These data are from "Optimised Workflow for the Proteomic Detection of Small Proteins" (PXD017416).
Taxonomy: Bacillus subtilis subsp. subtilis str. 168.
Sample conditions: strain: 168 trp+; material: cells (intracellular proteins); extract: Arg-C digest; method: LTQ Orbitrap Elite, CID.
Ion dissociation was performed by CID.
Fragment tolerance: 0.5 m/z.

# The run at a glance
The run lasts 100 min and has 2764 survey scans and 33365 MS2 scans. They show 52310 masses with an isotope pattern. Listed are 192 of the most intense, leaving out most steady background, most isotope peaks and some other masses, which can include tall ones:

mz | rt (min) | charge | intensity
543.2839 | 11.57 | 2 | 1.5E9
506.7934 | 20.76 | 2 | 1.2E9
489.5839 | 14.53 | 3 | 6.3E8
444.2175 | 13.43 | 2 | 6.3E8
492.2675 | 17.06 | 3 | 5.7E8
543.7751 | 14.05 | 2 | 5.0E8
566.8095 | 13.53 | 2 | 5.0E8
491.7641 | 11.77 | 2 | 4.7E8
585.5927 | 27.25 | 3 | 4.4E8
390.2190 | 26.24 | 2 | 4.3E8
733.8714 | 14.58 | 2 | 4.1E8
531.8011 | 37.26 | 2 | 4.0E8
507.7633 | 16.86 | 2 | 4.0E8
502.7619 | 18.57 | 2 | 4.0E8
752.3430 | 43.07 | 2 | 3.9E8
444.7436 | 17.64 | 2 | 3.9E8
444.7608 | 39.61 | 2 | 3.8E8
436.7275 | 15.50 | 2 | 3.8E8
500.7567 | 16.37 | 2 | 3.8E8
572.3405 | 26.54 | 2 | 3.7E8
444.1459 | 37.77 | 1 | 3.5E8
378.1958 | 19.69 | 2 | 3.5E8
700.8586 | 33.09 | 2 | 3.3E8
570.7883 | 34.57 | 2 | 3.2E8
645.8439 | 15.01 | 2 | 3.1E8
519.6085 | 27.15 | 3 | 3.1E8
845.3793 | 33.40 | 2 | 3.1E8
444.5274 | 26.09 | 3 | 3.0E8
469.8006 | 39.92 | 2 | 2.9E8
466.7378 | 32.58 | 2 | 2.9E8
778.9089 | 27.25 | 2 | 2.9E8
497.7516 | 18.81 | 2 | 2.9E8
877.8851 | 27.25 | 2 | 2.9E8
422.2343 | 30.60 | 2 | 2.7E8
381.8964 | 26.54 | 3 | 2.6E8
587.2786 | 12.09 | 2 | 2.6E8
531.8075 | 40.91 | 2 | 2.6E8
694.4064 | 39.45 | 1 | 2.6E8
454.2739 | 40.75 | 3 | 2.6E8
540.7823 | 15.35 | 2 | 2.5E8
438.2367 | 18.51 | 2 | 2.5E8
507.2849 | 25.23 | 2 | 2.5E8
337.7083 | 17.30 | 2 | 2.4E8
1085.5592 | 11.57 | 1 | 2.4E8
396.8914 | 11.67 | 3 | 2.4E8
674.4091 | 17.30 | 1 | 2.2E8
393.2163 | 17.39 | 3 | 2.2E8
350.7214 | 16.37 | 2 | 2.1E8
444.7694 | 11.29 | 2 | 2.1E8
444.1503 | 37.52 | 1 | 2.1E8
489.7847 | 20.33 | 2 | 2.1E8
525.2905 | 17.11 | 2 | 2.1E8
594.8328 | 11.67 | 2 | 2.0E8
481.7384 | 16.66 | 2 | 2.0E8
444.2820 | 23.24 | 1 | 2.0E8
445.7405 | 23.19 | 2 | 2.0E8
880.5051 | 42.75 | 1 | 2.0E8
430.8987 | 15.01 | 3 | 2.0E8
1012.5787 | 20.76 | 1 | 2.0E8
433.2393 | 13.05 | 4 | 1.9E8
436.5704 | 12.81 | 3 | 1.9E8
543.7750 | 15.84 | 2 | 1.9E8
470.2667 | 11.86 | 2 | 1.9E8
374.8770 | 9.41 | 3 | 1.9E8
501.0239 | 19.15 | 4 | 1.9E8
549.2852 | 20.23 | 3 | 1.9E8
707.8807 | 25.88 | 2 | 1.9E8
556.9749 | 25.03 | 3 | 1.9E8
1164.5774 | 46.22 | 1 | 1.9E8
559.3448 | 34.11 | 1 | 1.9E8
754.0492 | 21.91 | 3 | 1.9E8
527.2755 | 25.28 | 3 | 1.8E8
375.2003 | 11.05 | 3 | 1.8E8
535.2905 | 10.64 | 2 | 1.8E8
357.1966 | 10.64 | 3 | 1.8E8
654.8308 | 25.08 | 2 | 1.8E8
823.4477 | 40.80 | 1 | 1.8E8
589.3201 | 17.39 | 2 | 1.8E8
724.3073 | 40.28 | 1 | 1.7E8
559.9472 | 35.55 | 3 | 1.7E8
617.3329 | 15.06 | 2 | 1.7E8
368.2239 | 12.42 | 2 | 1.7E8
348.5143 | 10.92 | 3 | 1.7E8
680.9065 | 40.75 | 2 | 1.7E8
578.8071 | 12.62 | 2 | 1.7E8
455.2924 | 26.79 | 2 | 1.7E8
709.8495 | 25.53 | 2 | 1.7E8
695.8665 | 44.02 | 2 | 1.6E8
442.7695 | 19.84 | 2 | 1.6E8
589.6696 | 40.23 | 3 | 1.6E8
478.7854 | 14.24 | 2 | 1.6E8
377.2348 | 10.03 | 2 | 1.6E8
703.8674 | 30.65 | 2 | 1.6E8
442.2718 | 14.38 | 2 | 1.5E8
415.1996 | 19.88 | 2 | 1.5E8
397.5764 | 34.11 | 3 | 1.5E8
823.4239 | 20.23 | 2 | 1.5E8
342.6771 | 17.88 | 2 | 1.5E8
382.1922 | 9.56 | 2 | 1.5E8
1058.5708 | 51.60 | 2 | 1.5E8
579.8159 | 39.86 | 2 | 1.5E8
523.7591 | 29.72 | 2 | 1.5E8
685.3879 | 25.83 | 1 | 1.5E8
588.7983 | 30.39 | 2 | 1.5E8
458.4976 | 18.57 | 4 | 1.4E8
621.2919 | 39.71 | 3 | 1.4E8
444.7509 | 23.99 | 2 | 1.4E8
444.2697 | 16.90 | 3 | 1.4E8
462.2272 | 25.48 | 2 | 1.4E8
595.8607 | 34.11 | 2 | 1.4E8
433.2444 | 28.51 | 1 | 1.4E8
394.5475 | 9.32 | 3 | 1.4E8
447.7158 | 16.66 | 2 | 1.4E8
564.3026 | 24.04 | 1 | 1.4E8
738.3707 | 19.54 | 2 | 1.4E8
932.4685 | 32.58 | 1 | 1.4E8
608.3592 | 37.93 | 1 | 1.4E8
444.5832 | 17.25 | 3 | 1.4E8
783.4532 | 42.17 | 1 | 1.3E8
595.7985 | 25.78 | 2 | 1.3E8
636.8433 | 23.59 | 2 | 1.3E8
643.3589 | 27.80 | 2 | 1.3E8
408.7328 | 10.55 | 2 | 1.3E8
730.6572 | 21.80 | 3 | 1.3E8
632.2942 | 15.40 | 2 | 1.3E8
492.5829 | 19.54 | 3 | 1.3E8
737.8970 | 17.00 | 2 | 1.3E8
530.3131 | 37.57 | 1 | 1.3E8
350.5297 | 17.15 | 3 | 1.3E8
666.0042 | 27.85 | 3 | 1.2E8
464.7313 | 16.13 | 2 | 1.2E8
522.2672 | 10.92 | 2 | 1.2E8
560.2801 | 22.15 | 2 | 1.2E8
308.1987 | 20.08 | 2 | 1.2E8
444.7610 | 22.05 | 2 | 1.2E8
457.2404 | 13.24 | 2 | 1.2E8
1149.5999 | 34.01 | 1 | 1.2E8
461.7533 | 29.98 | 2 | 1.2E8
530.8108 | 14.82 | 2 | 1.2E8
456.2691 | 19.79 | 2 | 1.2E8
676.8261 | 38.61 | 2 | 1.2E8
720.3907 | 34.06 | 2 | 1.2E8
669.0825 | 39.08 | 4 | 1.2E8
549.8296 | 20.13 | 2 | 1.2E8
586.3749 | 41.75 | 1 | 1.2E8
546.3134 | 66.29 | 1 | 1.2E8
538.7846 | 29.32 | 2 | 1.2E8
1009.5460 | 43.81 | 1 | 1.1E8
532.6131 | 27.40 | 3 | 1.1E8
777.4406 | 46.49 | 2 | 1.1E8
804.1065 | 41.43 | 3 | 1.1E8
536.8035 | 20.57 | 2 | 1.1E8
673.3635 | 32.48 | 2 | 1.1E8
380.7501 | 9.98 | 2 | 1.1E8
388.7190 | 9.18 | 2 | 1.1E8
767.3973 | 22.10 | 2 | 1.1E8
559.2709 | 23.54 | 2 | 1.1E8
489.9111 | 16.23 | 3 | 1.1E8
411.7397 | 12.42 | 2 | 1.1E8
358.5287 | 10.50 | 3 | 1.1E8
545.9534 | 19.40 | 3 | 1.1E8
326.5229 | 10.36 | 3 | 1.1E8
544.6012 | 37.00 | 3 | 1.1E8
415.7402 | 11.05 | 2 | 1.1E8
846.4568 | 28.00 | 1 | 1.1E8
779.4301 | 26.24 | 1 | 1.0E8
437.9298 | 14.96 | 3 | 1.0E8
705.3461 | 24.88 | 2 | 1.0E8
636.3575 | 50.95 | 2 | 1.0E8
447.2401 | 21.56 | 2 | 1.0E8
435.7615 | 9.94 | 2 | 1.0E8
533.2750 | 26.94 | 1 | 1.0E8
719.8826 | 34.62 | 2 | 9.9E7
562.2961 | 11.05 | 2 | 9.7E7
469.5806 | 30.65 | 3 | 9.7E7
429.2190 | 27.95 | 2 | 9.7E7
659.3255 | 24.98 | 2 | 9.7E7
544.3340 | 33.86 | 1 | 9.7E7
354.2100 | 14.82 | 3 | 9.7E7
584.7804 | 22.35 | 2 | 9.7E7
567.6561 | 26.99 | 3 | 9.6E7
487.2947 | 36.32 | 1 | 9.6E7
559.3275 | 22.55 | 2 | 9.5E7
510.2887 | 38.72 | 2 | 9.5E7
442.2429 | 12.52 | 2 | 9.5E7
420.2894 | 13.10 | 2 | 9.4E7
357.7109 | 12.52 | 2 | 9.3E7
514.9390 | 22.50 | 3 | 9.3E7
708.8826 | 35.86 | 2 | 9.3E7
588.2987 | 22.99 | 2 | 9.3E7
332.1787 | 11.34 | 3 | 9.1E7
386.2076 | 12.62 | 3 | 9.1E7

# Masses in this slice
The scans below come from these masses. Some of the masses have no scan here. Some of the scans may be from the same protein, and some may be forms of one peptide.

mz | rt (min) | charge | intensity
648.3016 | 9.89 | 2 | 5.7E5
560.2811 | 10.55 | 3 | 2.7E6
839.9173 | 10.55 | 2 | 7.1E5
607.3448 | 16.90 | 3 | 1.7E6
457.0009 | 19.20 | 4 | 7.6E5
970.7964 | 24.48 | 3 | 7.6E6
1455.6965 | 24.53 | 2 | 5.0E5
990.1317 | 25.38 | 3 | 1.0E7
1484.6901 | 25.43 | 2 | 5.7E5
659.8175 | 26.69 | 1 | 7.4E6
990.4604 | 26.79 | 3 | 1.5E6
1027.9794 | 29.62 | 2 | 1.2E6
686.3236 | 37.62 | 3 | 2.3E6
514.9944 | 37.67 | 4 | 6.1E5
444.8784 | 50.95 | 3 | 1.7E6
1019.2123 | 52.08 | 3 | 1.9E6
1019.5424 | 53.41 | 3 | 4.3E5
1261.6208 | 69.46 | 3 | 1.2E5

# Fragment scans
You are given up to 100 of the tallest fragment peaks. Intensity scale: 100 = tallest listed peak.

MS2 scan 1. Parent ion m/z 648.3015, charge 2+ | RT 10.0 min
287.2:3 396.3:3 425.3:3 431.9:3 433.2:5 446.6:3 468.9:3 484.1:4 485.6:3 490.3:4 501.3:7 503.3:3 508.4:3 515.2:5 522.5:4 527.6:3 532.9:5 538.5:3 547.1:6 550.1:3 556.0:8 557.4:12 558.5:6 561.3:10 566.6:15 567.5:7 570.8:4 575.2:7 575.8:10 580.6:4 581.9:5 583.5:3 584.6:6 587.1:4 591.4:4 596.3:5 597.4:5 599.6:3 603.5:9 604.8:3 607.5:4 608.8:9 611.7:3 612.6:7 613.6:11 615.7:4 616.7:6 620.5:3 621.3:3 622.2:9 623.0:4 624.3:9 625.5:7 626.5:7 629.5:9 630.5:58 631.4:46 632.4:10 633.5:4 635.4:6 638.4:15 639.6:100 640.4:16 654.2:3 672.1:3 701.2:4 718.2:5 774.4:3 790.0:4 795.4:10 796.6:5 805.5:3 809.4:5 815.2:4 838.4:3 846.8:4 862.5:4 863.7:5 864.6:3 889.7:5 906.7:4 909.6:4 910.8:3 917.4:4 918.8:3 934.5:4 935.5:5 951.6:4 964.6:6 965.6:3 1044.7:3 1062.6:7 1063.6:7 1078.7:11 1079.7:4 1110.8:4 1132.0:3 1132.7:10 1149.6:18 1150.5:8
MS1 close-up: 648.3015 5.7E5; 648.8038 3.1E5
Peptide matches:
1. ANSNNFSKTNAQ 0.98
Ion assignments: 639.6 [parent-18^2], 1149.6 [b11], 1078.7 [b10], 561.3 [y5], 795.4 [y7], 1132.7 [b11-17], 1150.5 [b11 isotope], 501.3 [b5], 964.6 [b9], 796.6 [y7 isotope], 433.2 [y4], 1079.7 [b10 isotope], 484.1 [b5-17], 965.6 [b9 isotope]

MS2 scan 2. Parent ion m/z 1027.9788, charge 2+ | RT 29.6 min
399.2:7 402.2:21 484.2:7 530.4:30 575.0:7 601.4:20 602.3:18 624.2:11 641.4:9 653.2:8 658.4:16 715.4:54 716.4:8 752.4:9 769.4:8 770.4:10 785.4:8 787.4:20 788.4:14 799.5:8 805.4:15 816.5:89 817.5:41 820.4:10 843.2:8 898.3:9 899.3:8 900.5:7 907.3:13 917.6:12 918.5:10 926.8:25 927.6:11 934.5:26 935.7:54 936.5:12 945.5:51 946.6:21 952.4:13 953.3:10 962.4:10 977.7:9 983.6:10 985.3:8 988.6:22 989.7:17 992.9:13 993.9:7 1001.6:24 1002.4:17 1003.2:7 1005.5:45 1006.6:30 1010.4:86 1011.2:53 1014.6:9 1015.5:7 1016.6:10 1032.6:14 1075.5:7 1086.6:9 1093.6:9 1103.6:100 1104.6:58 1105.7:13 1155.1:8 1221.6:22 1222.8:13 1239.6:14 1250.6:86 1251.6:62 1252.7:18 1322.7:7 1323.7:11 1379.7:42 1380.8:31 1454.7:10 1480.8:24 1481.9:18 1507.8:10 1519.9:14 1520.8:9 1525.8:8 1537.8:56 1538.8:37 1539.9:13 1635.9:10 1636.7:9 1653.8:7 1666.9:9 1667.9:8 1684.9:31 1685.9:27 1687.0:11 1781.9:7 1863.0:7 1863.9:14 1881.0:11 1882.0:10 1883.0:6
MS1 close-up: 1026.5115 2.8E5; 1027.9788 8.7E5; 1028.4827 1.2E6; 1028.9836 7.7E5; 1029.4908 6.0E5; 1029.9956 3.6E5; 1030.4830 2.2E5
Peptide matches:
1. GQGQFGTEFASETNAQQVR 0.99
Ion assignments: 1103.6 [y10], 816.5 [y7], 1250.6 [y11], 1251.6 [y11 isotope], 1104.6 [y10 isotope], 1537.8 [y14], 935.7 [y17^2], 715.4 [y6], 945.5 [y8], 1005.5 [b10-18], 1379.7 [y12], 817.5 [y7 isotope], 1538.8 [y14 isotope], 1380.8 [y12 isotope], 1684.9 [y15], 530.4 [y4], 1006.6 [b10-18 isotope], 1685.9 [y15 isotope], 934.5 [b9-18], 1480.8 [y13], 1221.6 [b12-18], 946.6 [y8 isotope], 402.2 [y3], 601.4 [y5], 787.4 [b8-18], 1481.9 [y13 isotope], 658.4 [b7-18], 805.4 [b8], 1239.6 [b12], 1032.6 [y9], 1863.9 [b18-17], 1222.8 [b12-18 isotope], 952.4 [b9], 1881.0 [b18], 1323.7 [b13-17], 1454.7 [b14], 1882.0 [b18 isotope], 1507.8 [b15-18], 1093.6 [b11-17], 1014.6 [y9-18], 799.5 [y7-17], 1525.8 [b15], 769.4 [y14^2], 716.4 [y6 isotope], 843.2 [y15^2], 1653.8 [b16], 1322.7 [b13-18], 1781.9 [b17], 1863.0 [b18-18]

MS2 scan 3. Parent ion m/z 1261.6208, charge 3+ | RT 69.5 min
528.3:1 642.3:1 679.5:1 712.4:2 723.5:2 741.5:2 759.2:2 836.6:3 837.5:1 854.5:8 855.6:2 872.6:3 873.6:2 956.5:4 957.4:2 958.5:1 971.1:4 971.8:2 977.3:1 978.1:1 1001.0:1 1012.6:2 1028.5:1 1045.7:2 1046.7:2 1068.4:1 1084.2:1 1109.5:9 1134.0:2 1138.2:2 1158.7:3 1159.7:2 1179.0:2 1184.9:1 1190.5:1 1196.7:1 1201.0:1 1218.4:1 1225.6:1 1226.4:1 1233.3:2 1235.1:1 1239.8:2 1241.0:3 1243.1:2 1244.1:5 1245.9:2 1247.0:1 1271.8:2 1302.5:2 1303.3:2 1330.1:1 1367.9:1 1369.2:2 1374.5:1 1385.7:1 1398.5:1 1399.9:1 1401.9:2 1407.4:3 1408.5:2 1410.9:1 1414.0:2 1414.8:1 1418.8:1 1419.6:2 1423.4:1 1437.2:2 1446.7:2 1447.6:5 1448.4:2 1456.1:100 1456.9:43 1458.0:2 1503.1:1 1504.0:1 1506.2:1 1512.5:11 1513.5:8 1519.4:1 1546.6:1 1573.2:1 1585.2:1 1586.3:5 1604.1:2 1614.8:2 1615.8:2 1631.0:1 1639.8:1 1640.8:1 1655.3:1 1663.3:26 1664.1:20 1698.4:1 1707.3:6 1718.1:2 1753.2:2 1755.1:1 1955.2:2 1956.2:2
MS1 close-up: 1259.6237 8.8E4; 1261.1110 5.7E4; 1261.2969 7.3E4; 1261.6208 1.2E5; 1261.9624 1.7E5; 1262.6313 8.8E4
Peptide matches:
1. LVGTSPGFIPPILN[Deamidated]EDVYDEIIKISDEDAYTTTR 0.60
Ion assignments: 1456.1 [y25^2], 1663.3 [y29^2], 1512.5 [y13 or y26^2], 1109.5 [y29^3], 854.5 [b9-18], 1707.3 [y30^2], 1586.3 [y27^2], 956.5 [y8], 1158.7 [y10], 872.6 [b9], 1159.7 [y10 isotope], 855.6 [b9-18 isotope], 1302.5 [y22^2], 1614.8 [y28^2], 741.5 [b8-18], 957.4 [y8 isotope], 712.4 [y6]

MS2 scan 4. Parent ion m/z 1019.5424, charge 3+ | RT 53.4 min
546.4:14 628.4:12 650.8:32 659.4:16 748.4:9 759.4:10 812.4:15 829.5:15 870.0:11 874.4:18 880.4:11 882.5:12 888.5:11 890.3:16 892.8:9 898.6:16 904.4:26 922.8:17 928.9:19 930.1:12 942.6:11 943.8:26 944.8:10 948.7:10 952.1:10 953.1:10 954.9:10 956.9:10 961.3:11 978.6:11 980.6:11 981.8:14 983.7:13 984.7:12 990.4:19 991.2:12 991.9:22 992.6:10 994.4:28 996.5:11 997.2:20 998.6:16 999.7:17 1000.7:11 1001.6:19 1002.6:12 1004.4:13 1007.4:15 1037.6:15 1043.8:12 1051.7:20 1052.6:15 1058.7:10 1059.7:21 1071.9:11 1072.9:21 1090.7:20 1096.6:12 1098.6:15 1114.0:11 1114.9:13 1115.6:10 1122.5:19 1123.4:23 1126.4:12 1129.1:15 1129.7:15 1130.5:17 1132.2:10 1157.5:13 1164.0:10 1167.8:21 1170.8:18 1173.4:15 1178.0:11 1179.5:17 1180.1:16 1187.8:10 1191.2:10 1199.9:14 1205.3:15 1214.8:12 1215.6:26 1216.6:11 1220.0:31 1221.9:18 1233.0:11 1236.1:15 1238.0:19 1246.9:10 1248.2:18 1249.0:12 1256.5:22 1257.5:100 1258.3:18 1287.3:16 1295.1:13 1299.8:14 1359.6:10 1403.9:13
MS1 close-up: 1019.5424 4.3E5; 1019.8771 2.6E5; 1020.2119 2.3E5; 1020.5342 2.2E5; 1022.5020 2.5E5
Peptide matches:
1. TGEKVIAIGNPLGQQFSGTVTQ[Deamidated]GIISGLNR 0.40
2. TGEKVIAIGNPLGQQFSGTVTQGIISGLNR as its M+1 isotope 0.20
3. TGEKVIAIGNPLGQQ[Deamidated]FSGTVTQGIISGLNR 0.10
4. TGEKVIAIGNPLGQ[Deamidated]QFSGTVTQGIISGLNR 0.10
Ion assignments under the best match: 1256.5 [b25^2], 1059.7 [y10], 999.7 [b20^2], 659.4 [y6], 829.5 [y8], 1037.6 [y20^2], 1299.8 [b26^2 or y13-17], 1199.9 [b24^2], 546.4 [y5], 983.7 [b10], 1403.9 [y14], 628.4 [b6]

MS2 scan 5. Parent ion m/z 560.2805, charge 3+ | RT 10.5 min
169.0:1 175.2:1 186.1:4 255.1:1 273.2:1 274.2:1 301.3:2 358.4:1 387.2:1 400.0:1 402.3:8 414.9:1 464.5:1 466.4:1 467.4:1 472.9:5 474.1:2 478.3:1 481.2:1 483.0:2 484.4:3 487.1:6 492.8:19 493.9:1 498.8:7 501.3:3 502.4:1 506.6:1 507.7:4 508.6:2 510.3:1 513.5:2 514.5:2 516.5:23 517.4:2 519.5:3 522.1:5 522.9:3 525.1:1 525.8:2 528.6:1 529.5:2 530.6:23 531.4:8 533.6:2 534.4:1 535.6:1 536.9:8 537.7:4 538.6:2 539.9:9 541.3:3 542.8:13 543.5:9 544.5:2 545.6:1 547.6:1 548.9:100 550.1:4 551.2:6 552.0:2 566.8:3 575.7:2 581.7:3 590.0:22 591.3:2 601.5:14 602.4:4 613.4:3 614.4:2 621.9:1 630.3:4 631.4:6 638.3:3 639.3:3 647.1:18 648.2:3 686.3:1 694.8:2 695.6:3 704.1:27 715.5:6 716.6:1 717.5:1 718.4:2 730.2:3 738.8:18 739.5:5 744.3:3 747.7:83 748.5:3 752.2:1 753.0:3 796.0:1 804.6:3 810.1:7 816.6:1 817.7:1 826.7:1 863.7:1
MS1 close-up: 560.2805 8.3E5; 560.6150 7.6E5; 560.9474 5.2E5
Peptide matches:
1. ANSNNFSKTNAQQVR 0.99
Ion assignments: 747.7 [y13^2], 704.1 [y12^2], 516.5 [y9^2], 530.6 [y4], 590.0 [y10^2], 492.8 [y13-18^3], 738.8 [y13-18^2 or y13-17^2], 647.1 [y11^2], 601.5 [y5], 539.9 [b10^2], 536.9 [y14^3], 402.3 [y3], 531.4 [y4 isotope], 715.5 [y6], 472.9 [y8^2], 186.1 [b2], 602.4 [y5 isotope], 804.6 [y14^2], 753.0 [b14^2], 501.3 [b5], 716.6 [y6 isotope], 502.4 [b5 isotope]

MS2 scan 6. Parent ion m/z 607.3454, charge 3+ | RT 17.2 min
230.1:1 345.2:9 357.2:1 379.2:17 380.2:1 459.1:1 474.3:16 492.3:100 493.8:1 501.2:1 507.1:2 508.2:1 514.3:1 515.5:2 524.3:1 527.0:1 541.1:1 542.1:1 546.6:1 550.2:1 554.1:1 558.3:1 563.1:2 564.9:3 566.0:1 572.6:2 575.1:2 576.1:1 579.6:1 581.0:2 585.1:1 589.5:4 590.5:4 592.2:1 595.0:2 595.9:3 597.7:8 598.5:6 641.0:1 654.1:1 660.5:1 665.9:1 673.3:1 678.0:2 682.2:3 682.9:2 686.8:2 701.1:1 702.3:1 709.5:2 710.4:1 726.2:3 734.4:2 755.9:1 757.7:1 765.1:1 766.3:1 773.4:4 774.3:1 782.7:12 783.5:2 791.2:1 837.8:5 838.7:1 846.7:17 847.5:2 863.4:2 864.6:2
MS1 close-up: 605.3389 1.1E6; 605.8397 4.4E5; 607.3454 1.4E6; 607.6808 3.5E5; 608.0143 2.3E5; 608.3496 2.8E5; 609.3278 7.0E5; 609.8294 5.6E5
Peptide matches:
1. QITLISNGFWGLSKKK 0.60
Ion assignments: 846.7 [y15^2 or y7], 345.2 [y9-18^3 or y9-17^3], 773.4 [b14^2], 564.9 [y15^3], 581.0 [b10^2], 682.9 [y12^2]

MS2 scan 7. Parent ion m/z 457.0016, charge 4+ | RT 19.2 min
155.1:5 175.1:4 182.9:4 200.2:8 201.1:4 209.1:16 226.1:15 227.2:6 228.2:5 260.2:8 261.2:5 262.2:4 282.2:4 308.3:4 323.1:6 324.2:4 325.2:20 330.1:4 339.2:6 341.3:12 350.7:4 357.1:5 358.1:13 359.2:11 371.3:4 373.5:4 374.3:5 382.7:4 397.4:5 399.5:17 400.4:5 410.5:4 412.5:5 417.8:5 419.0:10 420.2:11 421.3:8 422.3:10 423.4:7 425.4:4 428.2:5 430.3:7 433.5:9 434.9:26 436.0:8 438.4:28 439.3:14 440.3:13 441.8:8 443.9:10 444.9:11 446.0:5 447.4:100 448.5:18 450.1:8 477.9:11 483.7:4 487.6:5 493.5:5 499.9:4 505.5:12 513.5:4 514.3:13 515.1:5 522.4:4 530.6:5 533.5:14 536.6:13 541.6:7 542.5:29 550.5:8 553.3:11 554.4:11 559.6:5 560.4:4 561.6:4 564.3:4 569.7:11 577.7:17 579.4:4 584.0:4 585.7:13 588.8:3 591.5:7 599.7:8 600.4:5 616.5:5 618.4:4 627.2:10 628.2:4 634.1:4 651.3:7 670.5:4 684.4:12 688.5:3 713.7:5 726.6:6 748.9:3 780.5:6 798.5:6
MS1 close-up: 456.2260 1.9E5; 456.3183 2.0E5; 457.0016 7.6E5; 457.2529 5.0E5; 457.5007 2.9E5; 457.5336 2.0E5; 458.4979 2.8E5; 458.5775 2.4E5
Peptide matches:
1. AEKETEKGLIVLDHSR 0.99
Ion assignments: 514.3 [y4], 684.4 [y12^2], 505.5 [y9^2], 420.2 [y7^2], 569.7 [y10^2], 627.2 [y5], 550.5 [b10^2], 515.1 [y4 isotope], 175.1 [y1], 628.2 [y5 isotope]

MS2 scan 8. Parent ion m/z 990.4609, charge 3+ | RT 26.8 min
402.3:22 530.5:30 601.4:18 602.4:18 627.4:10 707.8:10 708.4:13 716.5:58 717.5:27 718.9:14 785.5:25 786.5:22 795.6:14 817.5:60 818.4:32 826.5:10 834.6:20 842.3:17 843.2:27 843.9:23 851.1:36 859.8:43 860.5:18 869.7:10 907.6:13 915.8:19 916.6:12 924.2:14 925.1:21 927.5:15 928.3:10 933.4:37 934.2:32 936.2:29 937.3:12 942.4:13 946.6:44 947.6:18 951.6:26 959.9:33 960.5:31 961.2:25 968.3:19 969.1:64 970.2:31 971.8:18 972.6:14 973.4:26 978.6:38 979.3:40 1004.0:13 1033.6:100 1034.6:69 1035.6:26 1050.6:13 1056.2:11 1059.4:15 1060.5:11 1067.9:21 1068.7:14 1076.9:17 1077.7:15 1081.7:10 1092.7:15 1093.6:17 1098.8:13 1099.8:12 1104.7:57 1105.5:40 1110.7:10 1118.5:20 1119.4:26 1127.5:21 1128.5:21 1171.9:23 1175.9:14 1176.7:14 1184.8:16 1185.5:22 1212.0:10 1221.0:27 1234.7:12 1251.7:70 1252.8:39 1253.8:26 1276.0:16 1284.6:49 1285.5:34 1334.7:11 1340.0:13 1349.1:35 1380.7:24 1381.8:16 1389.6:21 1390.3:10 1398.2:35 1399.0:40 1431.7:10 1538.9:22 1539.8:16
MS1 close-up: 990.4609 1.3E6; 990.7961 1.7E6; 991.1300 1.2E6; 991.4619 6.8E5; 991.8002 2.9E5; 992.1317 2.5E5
Peptide matches:
1. KQNQQSAGQQ[Deamidated]GQFGTEFASETDAQQVR 0.35
2. KQNQQSAGQQGQ[Deamidated]FGTEFASETDAQQVR 0.30
3. KQNQQSAGQ[Deamidated]QGQFGTEFASETDAQQVR 0.25
The site of the modification is ambiguous.
Ion assignments under the best match: 1033.6 [y9], 1251.7 [y11], 1034.6 [y9 isotope], 969.1 [b18^2], 817.5 [y7], 716.5 [y6], 1104.7 [y10], 1284.6 [b12 or b24^2], 946.6 [y8], 859.8 [b16^2], 1105.5 [y10 isotope], 1252.8 [y11 isotope], 933.4 [b17^2], 851.1 [b16-18^2], 1398.2 [b26^2], 818.4 [y7 isotope], 530.5 [y4], 936.2 [y17^2], 717.5 [y6 isotope], 785.5 [b7], 1380.7 [y12], 402.3 [y3], 1538.9 [y14], 1128.5 [y21^2], 1127.5 [b21^2], 601.4 [y5], 947.6 [y8 isotope], 1381.8 [y12 isotope], 1539.8 [y14 isotope], 795.6 [b15^2], 907.6 [y16^2], 1234.7 [y11-17], 1431.7 [b13], 627.4 [b5]

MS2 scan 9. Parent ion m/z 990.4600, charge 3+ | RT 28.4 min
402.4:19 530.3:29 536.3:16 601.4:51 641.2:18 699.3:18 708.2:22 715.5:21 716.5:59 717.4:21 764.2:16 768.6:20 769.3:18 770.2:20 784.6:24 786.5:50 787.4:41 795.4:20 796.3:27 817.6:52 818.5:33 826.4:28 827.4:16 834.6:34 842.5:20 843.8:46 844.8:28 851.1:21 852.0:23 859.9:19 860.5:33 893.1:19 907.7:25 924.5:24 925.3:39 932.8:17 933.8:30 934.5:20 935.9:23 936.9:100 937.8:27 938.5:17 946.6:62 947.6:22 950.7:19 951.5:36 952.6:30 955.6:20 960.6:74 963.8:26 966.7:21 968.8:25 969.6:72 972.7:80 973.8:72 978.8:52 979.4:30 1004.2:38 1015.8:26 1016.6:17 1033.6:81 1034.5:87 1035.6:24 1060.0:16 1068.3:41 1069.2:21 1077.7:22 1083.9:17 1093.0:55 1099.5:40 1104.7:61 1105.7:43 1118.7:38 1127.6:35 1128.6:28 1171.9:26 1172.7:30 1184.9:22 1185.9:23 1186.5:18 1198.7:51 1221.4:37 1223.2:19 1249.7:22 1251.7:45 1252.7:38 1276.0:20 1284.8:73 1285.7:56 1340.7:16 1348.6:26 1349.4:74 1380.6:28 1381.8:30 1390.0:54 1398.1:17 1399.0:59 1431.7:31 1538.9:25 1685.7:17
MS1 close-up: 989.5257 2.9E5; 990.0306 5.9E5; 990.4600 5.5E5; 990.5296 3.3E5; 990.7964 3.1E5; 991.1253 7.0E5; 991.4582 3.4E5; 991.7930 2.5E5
Peptide matches:
1. KQNQQSAGQQ[Deamidated]GQFGTEFASETDAQQVR 0.45
2. KQNQQSAGQ[Deamidated]QGQFGTEFASETDAQQVR 0.35
3. KQNQQSAGQQGQ[Deamidated]FGTEFASETDAQQVR 0.05
The site of the modification is ambiguous.
Ion assignments under the best match: 1033.6 [y9], 1284.8 [b24^2], 946.6 [y8], 1104.7 [y10], 716.5 [y6], 1093.0 [y20^2], 817.6 [y7], 601.4 [y5], 843.8 [y15^2], 1251.7 [y11], 1105.7 [y10 isotope], 1252.7 [y11 isotope], 1127.6 [b21^2], 818.5 [y7 isotope], 1431.7 [b13], 1381.8 [y12 isotope], 933.8 [b17^2], 530.3 [y4], 1380.6 [y12], 1538.9 [y14], 907.7 [y16^2], 924.5 [b17-18^2], 935.9 [y17^2], 947.6 [y8 isotope], 717.4 [y6 isotope], 851.1 [b16-18^2], 842.5 [b8], 770.2 [y14^2], 795.4 [b15^2], 859.9 [b16^2], 402.4 [y3], 1398.1 [b26^2]

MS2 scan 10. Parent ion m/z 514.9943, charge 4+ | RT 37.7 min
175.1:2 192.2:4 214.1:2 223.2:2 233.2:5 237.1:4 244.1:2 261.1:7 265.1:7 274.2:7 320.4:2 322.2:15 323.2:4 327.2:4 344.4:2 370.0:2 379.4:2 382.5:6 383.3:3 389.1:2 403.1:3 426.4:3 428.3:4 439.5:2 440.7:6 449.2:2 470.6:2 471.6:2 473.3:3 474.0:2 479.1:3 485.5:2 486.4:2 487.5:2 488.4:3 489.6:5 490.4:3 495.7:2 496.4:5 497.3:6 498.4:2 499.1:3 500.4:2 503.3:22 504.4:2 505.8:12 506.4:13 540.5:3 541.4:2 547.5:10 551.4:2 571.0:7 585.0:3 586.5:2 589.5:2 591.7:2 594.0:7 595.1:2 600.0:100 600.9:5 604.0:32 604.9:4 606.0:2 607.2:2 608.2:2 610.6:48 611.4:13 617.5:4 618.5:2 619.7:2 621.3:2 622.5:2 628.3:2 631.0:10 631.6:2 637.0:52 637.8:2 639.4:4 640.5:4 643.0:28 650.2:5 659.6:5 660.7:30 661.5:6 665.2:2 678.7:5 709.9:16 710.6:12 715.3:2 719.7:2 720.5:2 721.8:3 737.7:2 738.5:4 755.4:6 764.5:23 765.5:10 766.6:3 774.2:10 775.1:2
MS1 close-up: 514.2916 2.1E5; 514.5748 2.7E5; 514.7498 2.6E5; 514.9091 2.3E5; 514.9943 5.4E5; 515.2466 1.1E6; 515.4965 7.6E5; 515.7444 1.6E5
Peptide matches:
1. MESYQVLLDHYYPKDR 0.99
Ion assignments: 600.0 [y14^3 or b10-18^2], 604.0 [y9^2], 660.7 [y10^2], 643.0 [y15^3], 709.9 [y11^2], 774.2 [y12^2], 547.5 [y8^2], 261.1 [b2], 738.5 [b6]

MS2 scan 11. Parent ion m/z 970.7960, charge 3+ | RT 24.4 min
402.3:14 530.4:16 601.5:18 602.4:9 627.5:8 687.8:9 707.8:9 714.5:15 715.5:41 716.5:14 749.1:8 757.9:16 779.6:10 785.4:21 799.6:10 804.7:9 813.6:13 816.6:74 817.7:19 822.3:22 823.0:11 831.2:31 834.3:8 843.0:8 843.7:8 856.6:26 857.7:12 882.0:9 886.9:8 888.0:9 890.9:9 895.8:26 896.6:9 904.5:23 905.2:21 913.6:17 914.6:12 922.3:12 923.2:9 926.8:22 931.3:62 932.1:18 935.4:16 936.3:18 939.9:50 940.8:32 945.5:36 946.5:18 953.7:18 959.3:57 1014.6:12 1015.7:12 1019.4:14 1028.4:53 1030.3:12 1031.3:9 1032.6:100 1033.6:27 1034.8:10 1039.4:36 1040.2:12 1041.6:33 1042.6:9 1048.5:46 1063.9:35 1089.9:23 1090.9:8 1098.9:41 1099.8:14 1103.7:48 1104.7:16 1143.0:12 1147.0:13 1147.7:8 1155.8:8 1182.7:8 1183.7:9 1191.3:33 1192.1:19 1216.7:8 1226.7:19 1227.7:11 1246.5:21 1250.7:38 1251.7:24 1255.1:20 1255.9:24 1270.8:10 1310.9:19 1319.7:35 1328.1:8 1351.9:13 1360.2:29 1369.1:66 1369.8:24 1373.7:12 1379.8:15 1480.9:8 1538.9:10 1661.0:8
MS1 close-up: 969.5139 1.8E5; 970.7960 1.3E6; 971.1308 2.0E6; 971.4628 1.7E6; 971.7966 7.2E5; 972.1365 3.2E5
Relative to scan 2, this peptide measures about 855.42 Da heavier. The peaks in common include that scan's y7, y8, y9, y10, y11, y12, y13 and y15^2. Moved by the same mass: scan 2's b8 to 1661.0 (b16 here).
Peptide matches:
1. KQNQQSAAGQGQFGTEFASETNAQQVR 0.99
Ion assignments: 1032.6 [y9], 816.6 [y7], 1369.1 [b26^2], 1028.4 [y19^2], 939.9 [b18^2], 1103.7 [y10], 1048.5 [b20^2], 1098.9 [b21^2 or y21^2], 715.5 [y6], 1250.7 [y11], 945.5 [y8], 1063.9 [y20^2], 1191.3 [b23^2], 1041.6 [b10], 831.2 [b16^2], 1033.6 [y9 isotope], 856.6 [b8], 1251.7 [y11 isotope], 904.5 [b17^2], 1255.1 [b24^2], 1226.7 [b12], 817.7 [y7 isotope], 601.5 [y5], 946.5 [y8 isotope], 913.6 [b9], 530.4 [y4], 1104.7 [y10 isotope], 714.5 [b6], 1379.8 [y12], 716.5 [y6 isotope], 402.3 [y3], 857.7 [b8 isotope], 1373.7 [b13], 1014.6 [y9-18], 914.6 [b9 isotope], 1227.7 [b12 isotope], 1270.8 [y24^2], 602.4 [y5 isotope], 687.8 [b13^2], 896.6 [b9-17], 1042.6 [b10 isotope], 1661.0 [b16], 1155.8 [b22^2], 834.3 [y15-18^2], 627.5 [b5], 1480.9 [y13], 843.0 [y15^2]

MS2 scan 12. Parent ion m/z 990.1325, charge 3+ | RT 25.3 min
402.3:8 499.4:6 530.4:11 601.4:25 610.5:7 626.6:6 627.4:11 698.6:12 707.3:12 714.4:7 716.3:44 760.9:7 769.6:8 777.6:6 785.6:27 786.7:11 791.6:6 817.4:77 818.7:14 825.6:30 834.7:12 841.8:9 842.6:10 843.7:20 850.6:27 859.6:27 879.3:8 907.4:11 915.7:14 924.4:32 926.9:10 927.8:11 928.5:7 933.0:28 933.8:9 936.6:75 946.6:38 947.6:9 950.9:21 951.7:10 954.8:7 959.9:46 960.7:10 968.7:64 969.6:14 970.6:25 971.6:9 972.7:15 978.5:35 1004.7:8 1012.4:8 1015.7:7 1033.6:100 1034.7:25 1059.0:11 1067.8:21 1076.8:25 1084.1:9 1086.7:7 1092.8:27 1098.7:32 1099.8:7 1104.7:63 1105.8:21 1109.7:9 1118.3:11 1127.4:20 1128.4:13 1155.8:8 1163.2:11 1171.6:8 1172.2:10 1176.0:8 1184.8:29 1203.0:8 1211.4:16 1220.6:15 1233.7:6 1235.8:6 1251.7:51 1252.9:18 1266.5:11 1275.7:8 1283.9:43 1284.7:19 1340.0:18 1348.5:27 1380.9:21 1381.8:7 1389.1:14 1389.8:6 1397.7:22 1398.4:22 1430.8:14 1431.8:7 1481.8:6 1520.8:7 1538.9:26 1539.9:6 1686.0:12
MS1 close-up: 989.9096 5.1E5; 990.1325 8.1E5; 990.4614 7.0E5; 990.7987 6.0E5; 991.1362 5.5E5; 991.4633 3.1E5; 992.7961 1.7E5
Peptide matches:
1. KQNQQSAGQQGQFGTEFASETDAQQVR 0.99
Ion assignments: 1033.6 [y9], 817.4 [y7], 968.7 [b18^2], 1104.7 [y10], 1251.7 [y11], 716.3 [y6 or b13^2], 1283.9 [b12 or b24^2], 946.6 [y8], 924.4 [b17-18^2], 1098.7 [b10], 1184.8 [b22^2], 933.0 [b17^2], 1092.8 [y20^2], 859.6 [b16^2], 785.6 [b7], 850.6 [b16-18^2], 1538.9 [y14], 970.6 [b9], 1034.7 [y9 isotope], 1076.8 [b20^2], 601.4 [y5], 1397.7 [b26^2], 1380.9 [y12], 1105.8 [y10 isotope], 1067.8 [b20-18^2], 843.7 [y15^2], 1127.4 [b21^2], 1252.9 [y11 isotope], 1211.4 [b23-18^2], 1430.8 [b13], 1686.0 [y15], 698.6 [y6-18], 530.4 [y4], 786.7 [b7 isotope], 1118.3 [b21-18^2], 627.4 [b5], 842.6 [b8], 947.6 [y8 isotope], 971.6 [b9 isotope], 402.3 [y3], 1012.4 [b19^2], 1171.6 [y22^2], 1155.8 [b11], 1099.8 [b10 isotope], 610.5 [b5-17], 1381.8 [y12 isotope], 1015.7 [y9-18], 714.4 [b6], 1520.8 [y14-18], 1431.8 [b13 isotope], 1086.7 [y10-18], 760.9 [y14-18^2], 1233.7 [y11-18], 1539.9 [y14 isotope], 1235.8 [y23^2], 626.6 [y11^2], 499.4 [b4], 1481.8 [y13]

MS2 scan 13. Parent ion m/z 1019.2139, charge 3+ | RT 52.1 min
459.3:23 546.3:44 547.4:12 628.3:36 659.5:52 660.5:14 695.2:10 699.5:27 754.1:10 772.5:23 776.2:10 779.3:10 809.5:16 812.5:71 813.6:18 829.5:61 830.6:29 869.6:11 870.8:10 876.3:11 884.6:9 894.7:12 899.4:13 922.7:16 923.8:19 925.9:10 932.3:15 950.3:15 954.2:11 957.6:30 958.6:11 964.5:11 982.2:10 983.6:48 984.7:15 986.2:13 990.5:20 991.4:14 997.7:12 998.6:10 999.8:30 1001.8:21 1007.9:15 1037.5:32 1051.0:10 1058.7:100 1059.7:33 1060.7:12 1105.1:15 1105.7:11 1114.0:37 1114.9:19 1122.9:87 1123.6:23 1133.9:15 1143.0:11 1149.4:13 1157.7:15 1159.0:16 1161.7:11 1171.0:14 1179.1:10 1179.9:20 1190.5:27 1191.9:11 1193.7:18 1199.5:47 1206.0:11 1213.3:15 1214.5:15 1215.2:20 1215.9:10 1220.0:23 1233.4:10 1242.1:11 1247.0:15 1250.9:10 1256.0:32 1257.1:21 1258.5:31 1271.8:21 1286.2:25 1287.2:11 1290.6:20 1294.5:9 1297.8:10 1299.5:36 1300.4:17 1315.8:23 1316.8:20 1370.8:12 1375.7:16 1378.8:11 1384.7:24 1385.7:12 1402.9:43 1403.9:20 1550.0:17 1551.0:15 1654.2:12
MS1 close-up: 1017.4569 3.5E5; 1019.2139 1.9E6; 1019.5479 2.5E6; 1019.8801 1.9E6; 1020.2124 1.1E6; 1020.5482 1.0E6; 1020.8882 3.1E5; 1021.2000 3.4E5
Peptide matches:
1. TGEKVIAIGNPLGQQFSGTVTQGIISGLNR 0.99
Ion assignments: 1058.7 [y10], 1122.9 [y22^2], 812.5 [b8], 829.5 [y8], 659.5 [y6], 983.6 [b10], 1199.5 [b24^2], 546.3 [y5], 1402.9 [y14], 1114.0 [b22^2], 1299.5 [b26^2], 628.3 [b6], 1059.7 [y10 isotope], 1256.0 [b25^2], 1037.5 [y20^2], 999.8 [b20^2], 957.6 [y9], 830.6 [y8 isotope], 699.5 [b7], 1315.8 [y13], 459.3 [y4], 772.5 [y7], 1316.8 [y13 isotope], 1403.9 [y14 isotope], 813.6 [b8 isotope], 1193.7 [b12], 1550.0 [y15], 950.3 [b19^2], 1157.7 [y11], 932.3 [y18^2], 984.7 [b10 isotope], 1551.0 [y15 isotope], 660.5 [y6 isotope], 899.4 [b18^2], 547.4 [y5 isotope], 958.6 [y9 isotope], 1378.8 [b14], 869.6 [b9], 1297.8 [y13-18], 1179.1 [y23^2], 754.1 [b15^2]

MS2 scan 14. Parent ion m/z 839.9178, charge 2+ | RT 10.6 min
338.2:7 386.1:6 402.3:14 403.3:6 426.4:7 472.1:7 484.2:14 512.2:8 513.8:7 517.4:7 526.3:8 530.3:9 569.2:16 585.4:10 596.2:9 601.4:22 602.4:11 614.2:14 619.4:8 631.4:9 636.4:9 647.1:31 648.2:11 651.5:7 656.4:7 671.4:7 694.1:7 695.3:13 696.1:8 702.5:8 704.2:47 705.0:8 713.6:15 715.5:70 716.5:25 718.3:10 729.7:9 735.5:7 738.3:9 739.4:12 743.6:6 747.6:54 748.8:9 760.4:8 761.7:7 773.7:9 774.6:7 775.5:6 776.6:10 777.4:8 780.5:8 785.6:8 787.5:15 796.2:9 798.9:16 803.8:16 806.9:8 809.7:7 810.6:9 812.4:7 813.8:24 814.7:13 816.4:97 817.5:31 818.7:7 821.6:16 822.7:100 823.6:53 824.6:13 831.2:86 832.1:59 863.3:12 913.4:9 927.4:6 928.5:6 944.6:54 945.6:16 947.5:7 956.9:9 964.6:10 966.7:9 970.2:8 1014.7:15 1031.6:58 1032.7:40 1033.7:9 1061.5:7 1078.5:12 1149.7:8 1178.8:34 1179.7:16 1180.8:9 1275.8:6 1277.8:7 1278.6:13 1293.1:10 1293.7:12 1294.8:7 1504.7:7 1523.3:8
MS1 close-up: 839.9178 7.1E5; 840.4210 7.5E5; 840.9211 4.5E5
The same neutral mass as scan 5, in a different charge state and at about the same time. Shared peaks include scan 5's y3, y4, y5, y6, y11^2, y12^2 and y13^2.
Peptide matches:
1. ANSNNFSKTNAQQVR 0.99
Ion assignments: 816.4 [y7], 831.2 [parent-18^2], 715.5 [y6], 1031.6 [y9], 944.6 [y8], 747.6 [y13^2], 704.2 [y12^2], 1032.7 [y9 isotope], 1178.8 [y10], 817.5 [y7 isotope], 647.1 [y11^2], 716.5 [y6 isotope], 601.4 [y5], 945.6 [y8 isotope], 1179.7 [y10 isotope], 402.3 [y3], 484.2 [b5-17], 1078.5 [b10], 602.4 [y5 isotope], 964.6 [b9], 530.3 [y4], 1149.7 [b11], 947.5 [b9-17], 1061.5 [b10-17], 735.5 [b7], 1504.7 [b14], 1277.8 [b12], 1275.8 [y11-17]

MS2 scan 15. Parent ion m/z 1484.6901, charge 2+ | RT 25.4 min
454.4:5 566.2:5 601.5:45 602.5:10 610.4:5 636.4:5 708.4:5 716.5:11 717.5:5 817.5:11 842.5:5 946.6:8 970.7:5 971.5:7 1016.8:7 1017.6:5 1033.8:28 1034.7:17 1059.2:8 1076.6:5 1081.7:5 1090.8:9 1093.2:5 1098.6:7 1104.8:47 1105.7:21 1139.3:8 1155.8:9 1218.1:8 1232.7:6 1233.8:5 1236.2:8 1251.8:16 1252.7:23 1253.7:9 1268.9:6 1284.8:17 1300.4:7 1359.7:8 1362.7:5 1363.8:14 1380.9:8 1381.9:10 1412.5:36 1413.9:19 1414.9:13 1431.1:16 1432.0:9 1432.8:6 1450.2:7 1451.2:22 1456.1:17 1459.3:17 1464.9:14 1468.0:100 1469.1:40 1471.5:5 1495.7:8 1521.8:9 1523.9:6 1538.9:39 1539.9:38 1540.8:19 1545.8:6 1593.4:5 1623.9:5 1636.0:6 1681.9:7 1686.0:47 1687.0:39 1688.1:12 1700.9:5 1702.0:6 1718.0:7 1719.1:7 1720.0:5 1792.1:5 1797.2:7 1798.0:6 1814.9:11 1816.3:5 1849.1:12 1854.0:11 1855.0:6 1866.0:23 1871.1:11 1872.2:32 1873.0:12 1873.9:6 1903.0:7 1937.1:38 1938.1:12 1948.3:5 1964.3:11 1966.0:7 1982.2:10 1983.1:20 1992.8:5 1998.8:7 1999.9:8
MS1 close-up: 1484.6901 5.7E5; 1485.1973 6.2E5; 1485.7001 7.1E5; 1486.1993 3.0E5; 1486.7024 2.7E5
The same neutral mass as scan 12, in a different charge state and at about the same time. Recurring here: that scan's y7, y8, y9, y10, y11, y12, y14 and y15.
Peptide matches:
1. KQNQQSAGQQGQFGTEFASETDAQQVR 0.99
Ion assignments: 1686.0 [y15], 1104.8 [y10], 601.5 [y5], 1538.9 [y14], 1687.0 [y15 isotope], 1539.9 [y14 isotope], 1033.8 [y9], 1105.7 [y10 isotope], 1413.9 [b13-17], 1034.7 [y9 isotope], 1251.8 [y11], 1464.9 [y13-17], 1363.8 [y12-17], 1414.9 [b13-17 isotope], 1854.0 [y17-17], 817.5 [y7], 1871.1 [y17], 716.5 [y6], 1982.2 [y18-17], 602.5 [y5 isotope], 1521.8 [y14-17], 1155.8 [b11], 1380.9 [y12], 946.6 [y8], 1098.6 [b10], 1718.0 [b16], 1719.1 [b16 isotope], 1855.0 [y17-17 isotope], 1702.0 [b16-17 isotope], 1700.9 [b16-17], 970.7 [b9], 842.5 [b8], 610.4 [b5-17], 1081.7 [b10-17], 717.5 [y6 isotope]

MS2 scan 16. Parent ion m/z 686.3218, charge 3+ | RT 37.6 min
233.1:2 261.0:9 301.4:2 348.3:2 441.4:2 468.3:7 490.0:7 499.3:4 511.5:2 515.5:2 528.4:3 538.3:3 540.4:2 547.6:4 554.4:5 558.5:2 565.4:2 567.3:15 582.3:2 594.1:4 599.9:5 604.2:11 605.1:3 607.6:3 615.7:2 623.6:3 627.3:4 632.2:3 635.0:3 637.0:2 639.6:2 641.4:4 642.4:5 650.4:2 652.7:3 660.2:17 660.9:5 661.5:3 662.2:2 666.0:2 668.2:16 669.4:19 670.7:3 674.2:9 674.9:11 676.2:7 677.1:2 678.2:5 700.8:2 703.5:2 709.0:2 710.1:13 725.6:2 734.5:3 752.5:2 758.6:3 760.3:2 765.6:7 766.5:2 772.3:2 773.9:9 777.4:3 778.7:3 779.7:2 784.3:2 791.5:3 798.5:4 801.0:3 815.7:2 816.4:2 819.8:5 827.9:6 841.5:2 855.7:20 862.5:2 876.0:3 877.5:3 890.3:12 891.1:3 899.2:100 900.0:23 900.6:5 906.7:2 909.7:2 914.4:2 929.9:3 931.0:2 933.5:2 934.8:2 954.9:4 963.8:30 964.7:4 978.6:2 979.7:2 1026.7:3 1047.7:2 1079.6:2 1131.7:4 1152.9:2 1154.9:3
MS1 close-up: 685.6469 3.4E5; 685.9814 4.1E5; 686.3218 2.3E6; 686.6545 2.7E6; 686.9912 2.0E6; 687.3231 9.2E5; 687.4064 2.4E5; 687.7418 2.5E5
The same neutral mass as scan 10, at another charge and at about the same time. The peaks in common include that scan's b2, y9^2, y11^2 and y12^2.
Peptide matches:
1. MESYQVLLDHYYPKDR 0.99
Ion assignments: 899.2 [y14^2], 963.8 [y15^2], 855.7 [y13^2], 660.2 [y10^2 or y5-18], 710.1 [y11^2], 890.3 [y14-18^2 or y14-17^2], 604.2 [y9^2], 773.9 [y12^2], 261.0 [b2], 678.2 [y5], 1079.6 [b9], 233.1 [a2], 348.3 [b3]

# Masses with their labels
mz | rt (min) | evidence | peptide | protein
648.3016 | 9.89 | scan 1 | ANSNNFSKTNAQ | sspE
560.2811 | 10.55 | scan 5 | ANSNNFSKTNAQQVR | sspE
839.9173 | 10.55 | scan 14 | ANSNNFSKTNAQQVR | sspE
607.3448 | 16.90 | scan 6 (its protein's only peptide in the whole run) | QITLISNGFWGLSKKK (uncertain) | yydG, if the peptide is right (rests on one peptide)
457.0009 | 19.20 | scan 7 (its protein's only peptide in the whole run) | AEKETEKGLIVLDHSR | yjbK (rests on one peptide)
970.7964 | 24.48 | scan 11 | KQNQQSAAGQGQFGTEFASETNAQQVR | sspE
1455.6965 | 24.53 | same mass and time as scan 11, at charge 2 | KQNQQSAAGQGQFGTEFASETNAQQVR | sspE
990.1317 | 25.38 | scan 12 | KQNQQSAGQQGQFGTEFASETDAQQVR | sspE
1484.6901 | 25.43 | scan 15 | KQNQQSAGQQGQFGTEFASETDAQQVR | sspE
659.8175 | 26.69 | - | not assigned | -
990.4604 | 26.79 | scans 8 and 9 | KQNQQSAGQQ[Deamidated]GQFGTEFASETDAQQVR (site uncertain) | sspE
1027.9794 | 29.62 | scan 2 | GQGQFGTEFASETNAQQVR | sspE
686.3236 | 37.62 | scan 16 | MESYQVLLDHYYPKDR | sat
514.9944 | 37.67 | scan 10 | MESYQVLLDHYYPKDR | sat
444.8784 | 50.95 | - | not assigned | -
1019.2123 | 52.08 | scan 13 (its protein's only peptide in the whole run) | TGEKVIAIGNPLGQQFSGTVTQGIISGLNR | htrB (rests on one peptide)
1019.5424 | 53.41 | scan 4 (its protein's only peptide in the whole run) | TGEKVIAIGNPLGQQFSGTVTQ[Deamidated]GIISGLNR (only a guess) | htrB, if the peptide is right (rests on one peptide)
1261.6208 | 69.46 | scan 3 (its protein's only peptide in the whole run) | LVGTSPGFIPPILN[Deamidated]EDVYDEIIKISDEDAYTTTR (uncertain) | ytkP, if the peptide is right (rests on one peptide)

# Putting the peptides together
- Scans 1, 2, 5, 8, 9, 11, 12, 14 and 15: 5 peptides of Small, acid-soluble spore protein gamma-type (sspE, P07784). These scans cover residues 2-70 of its 84 residues.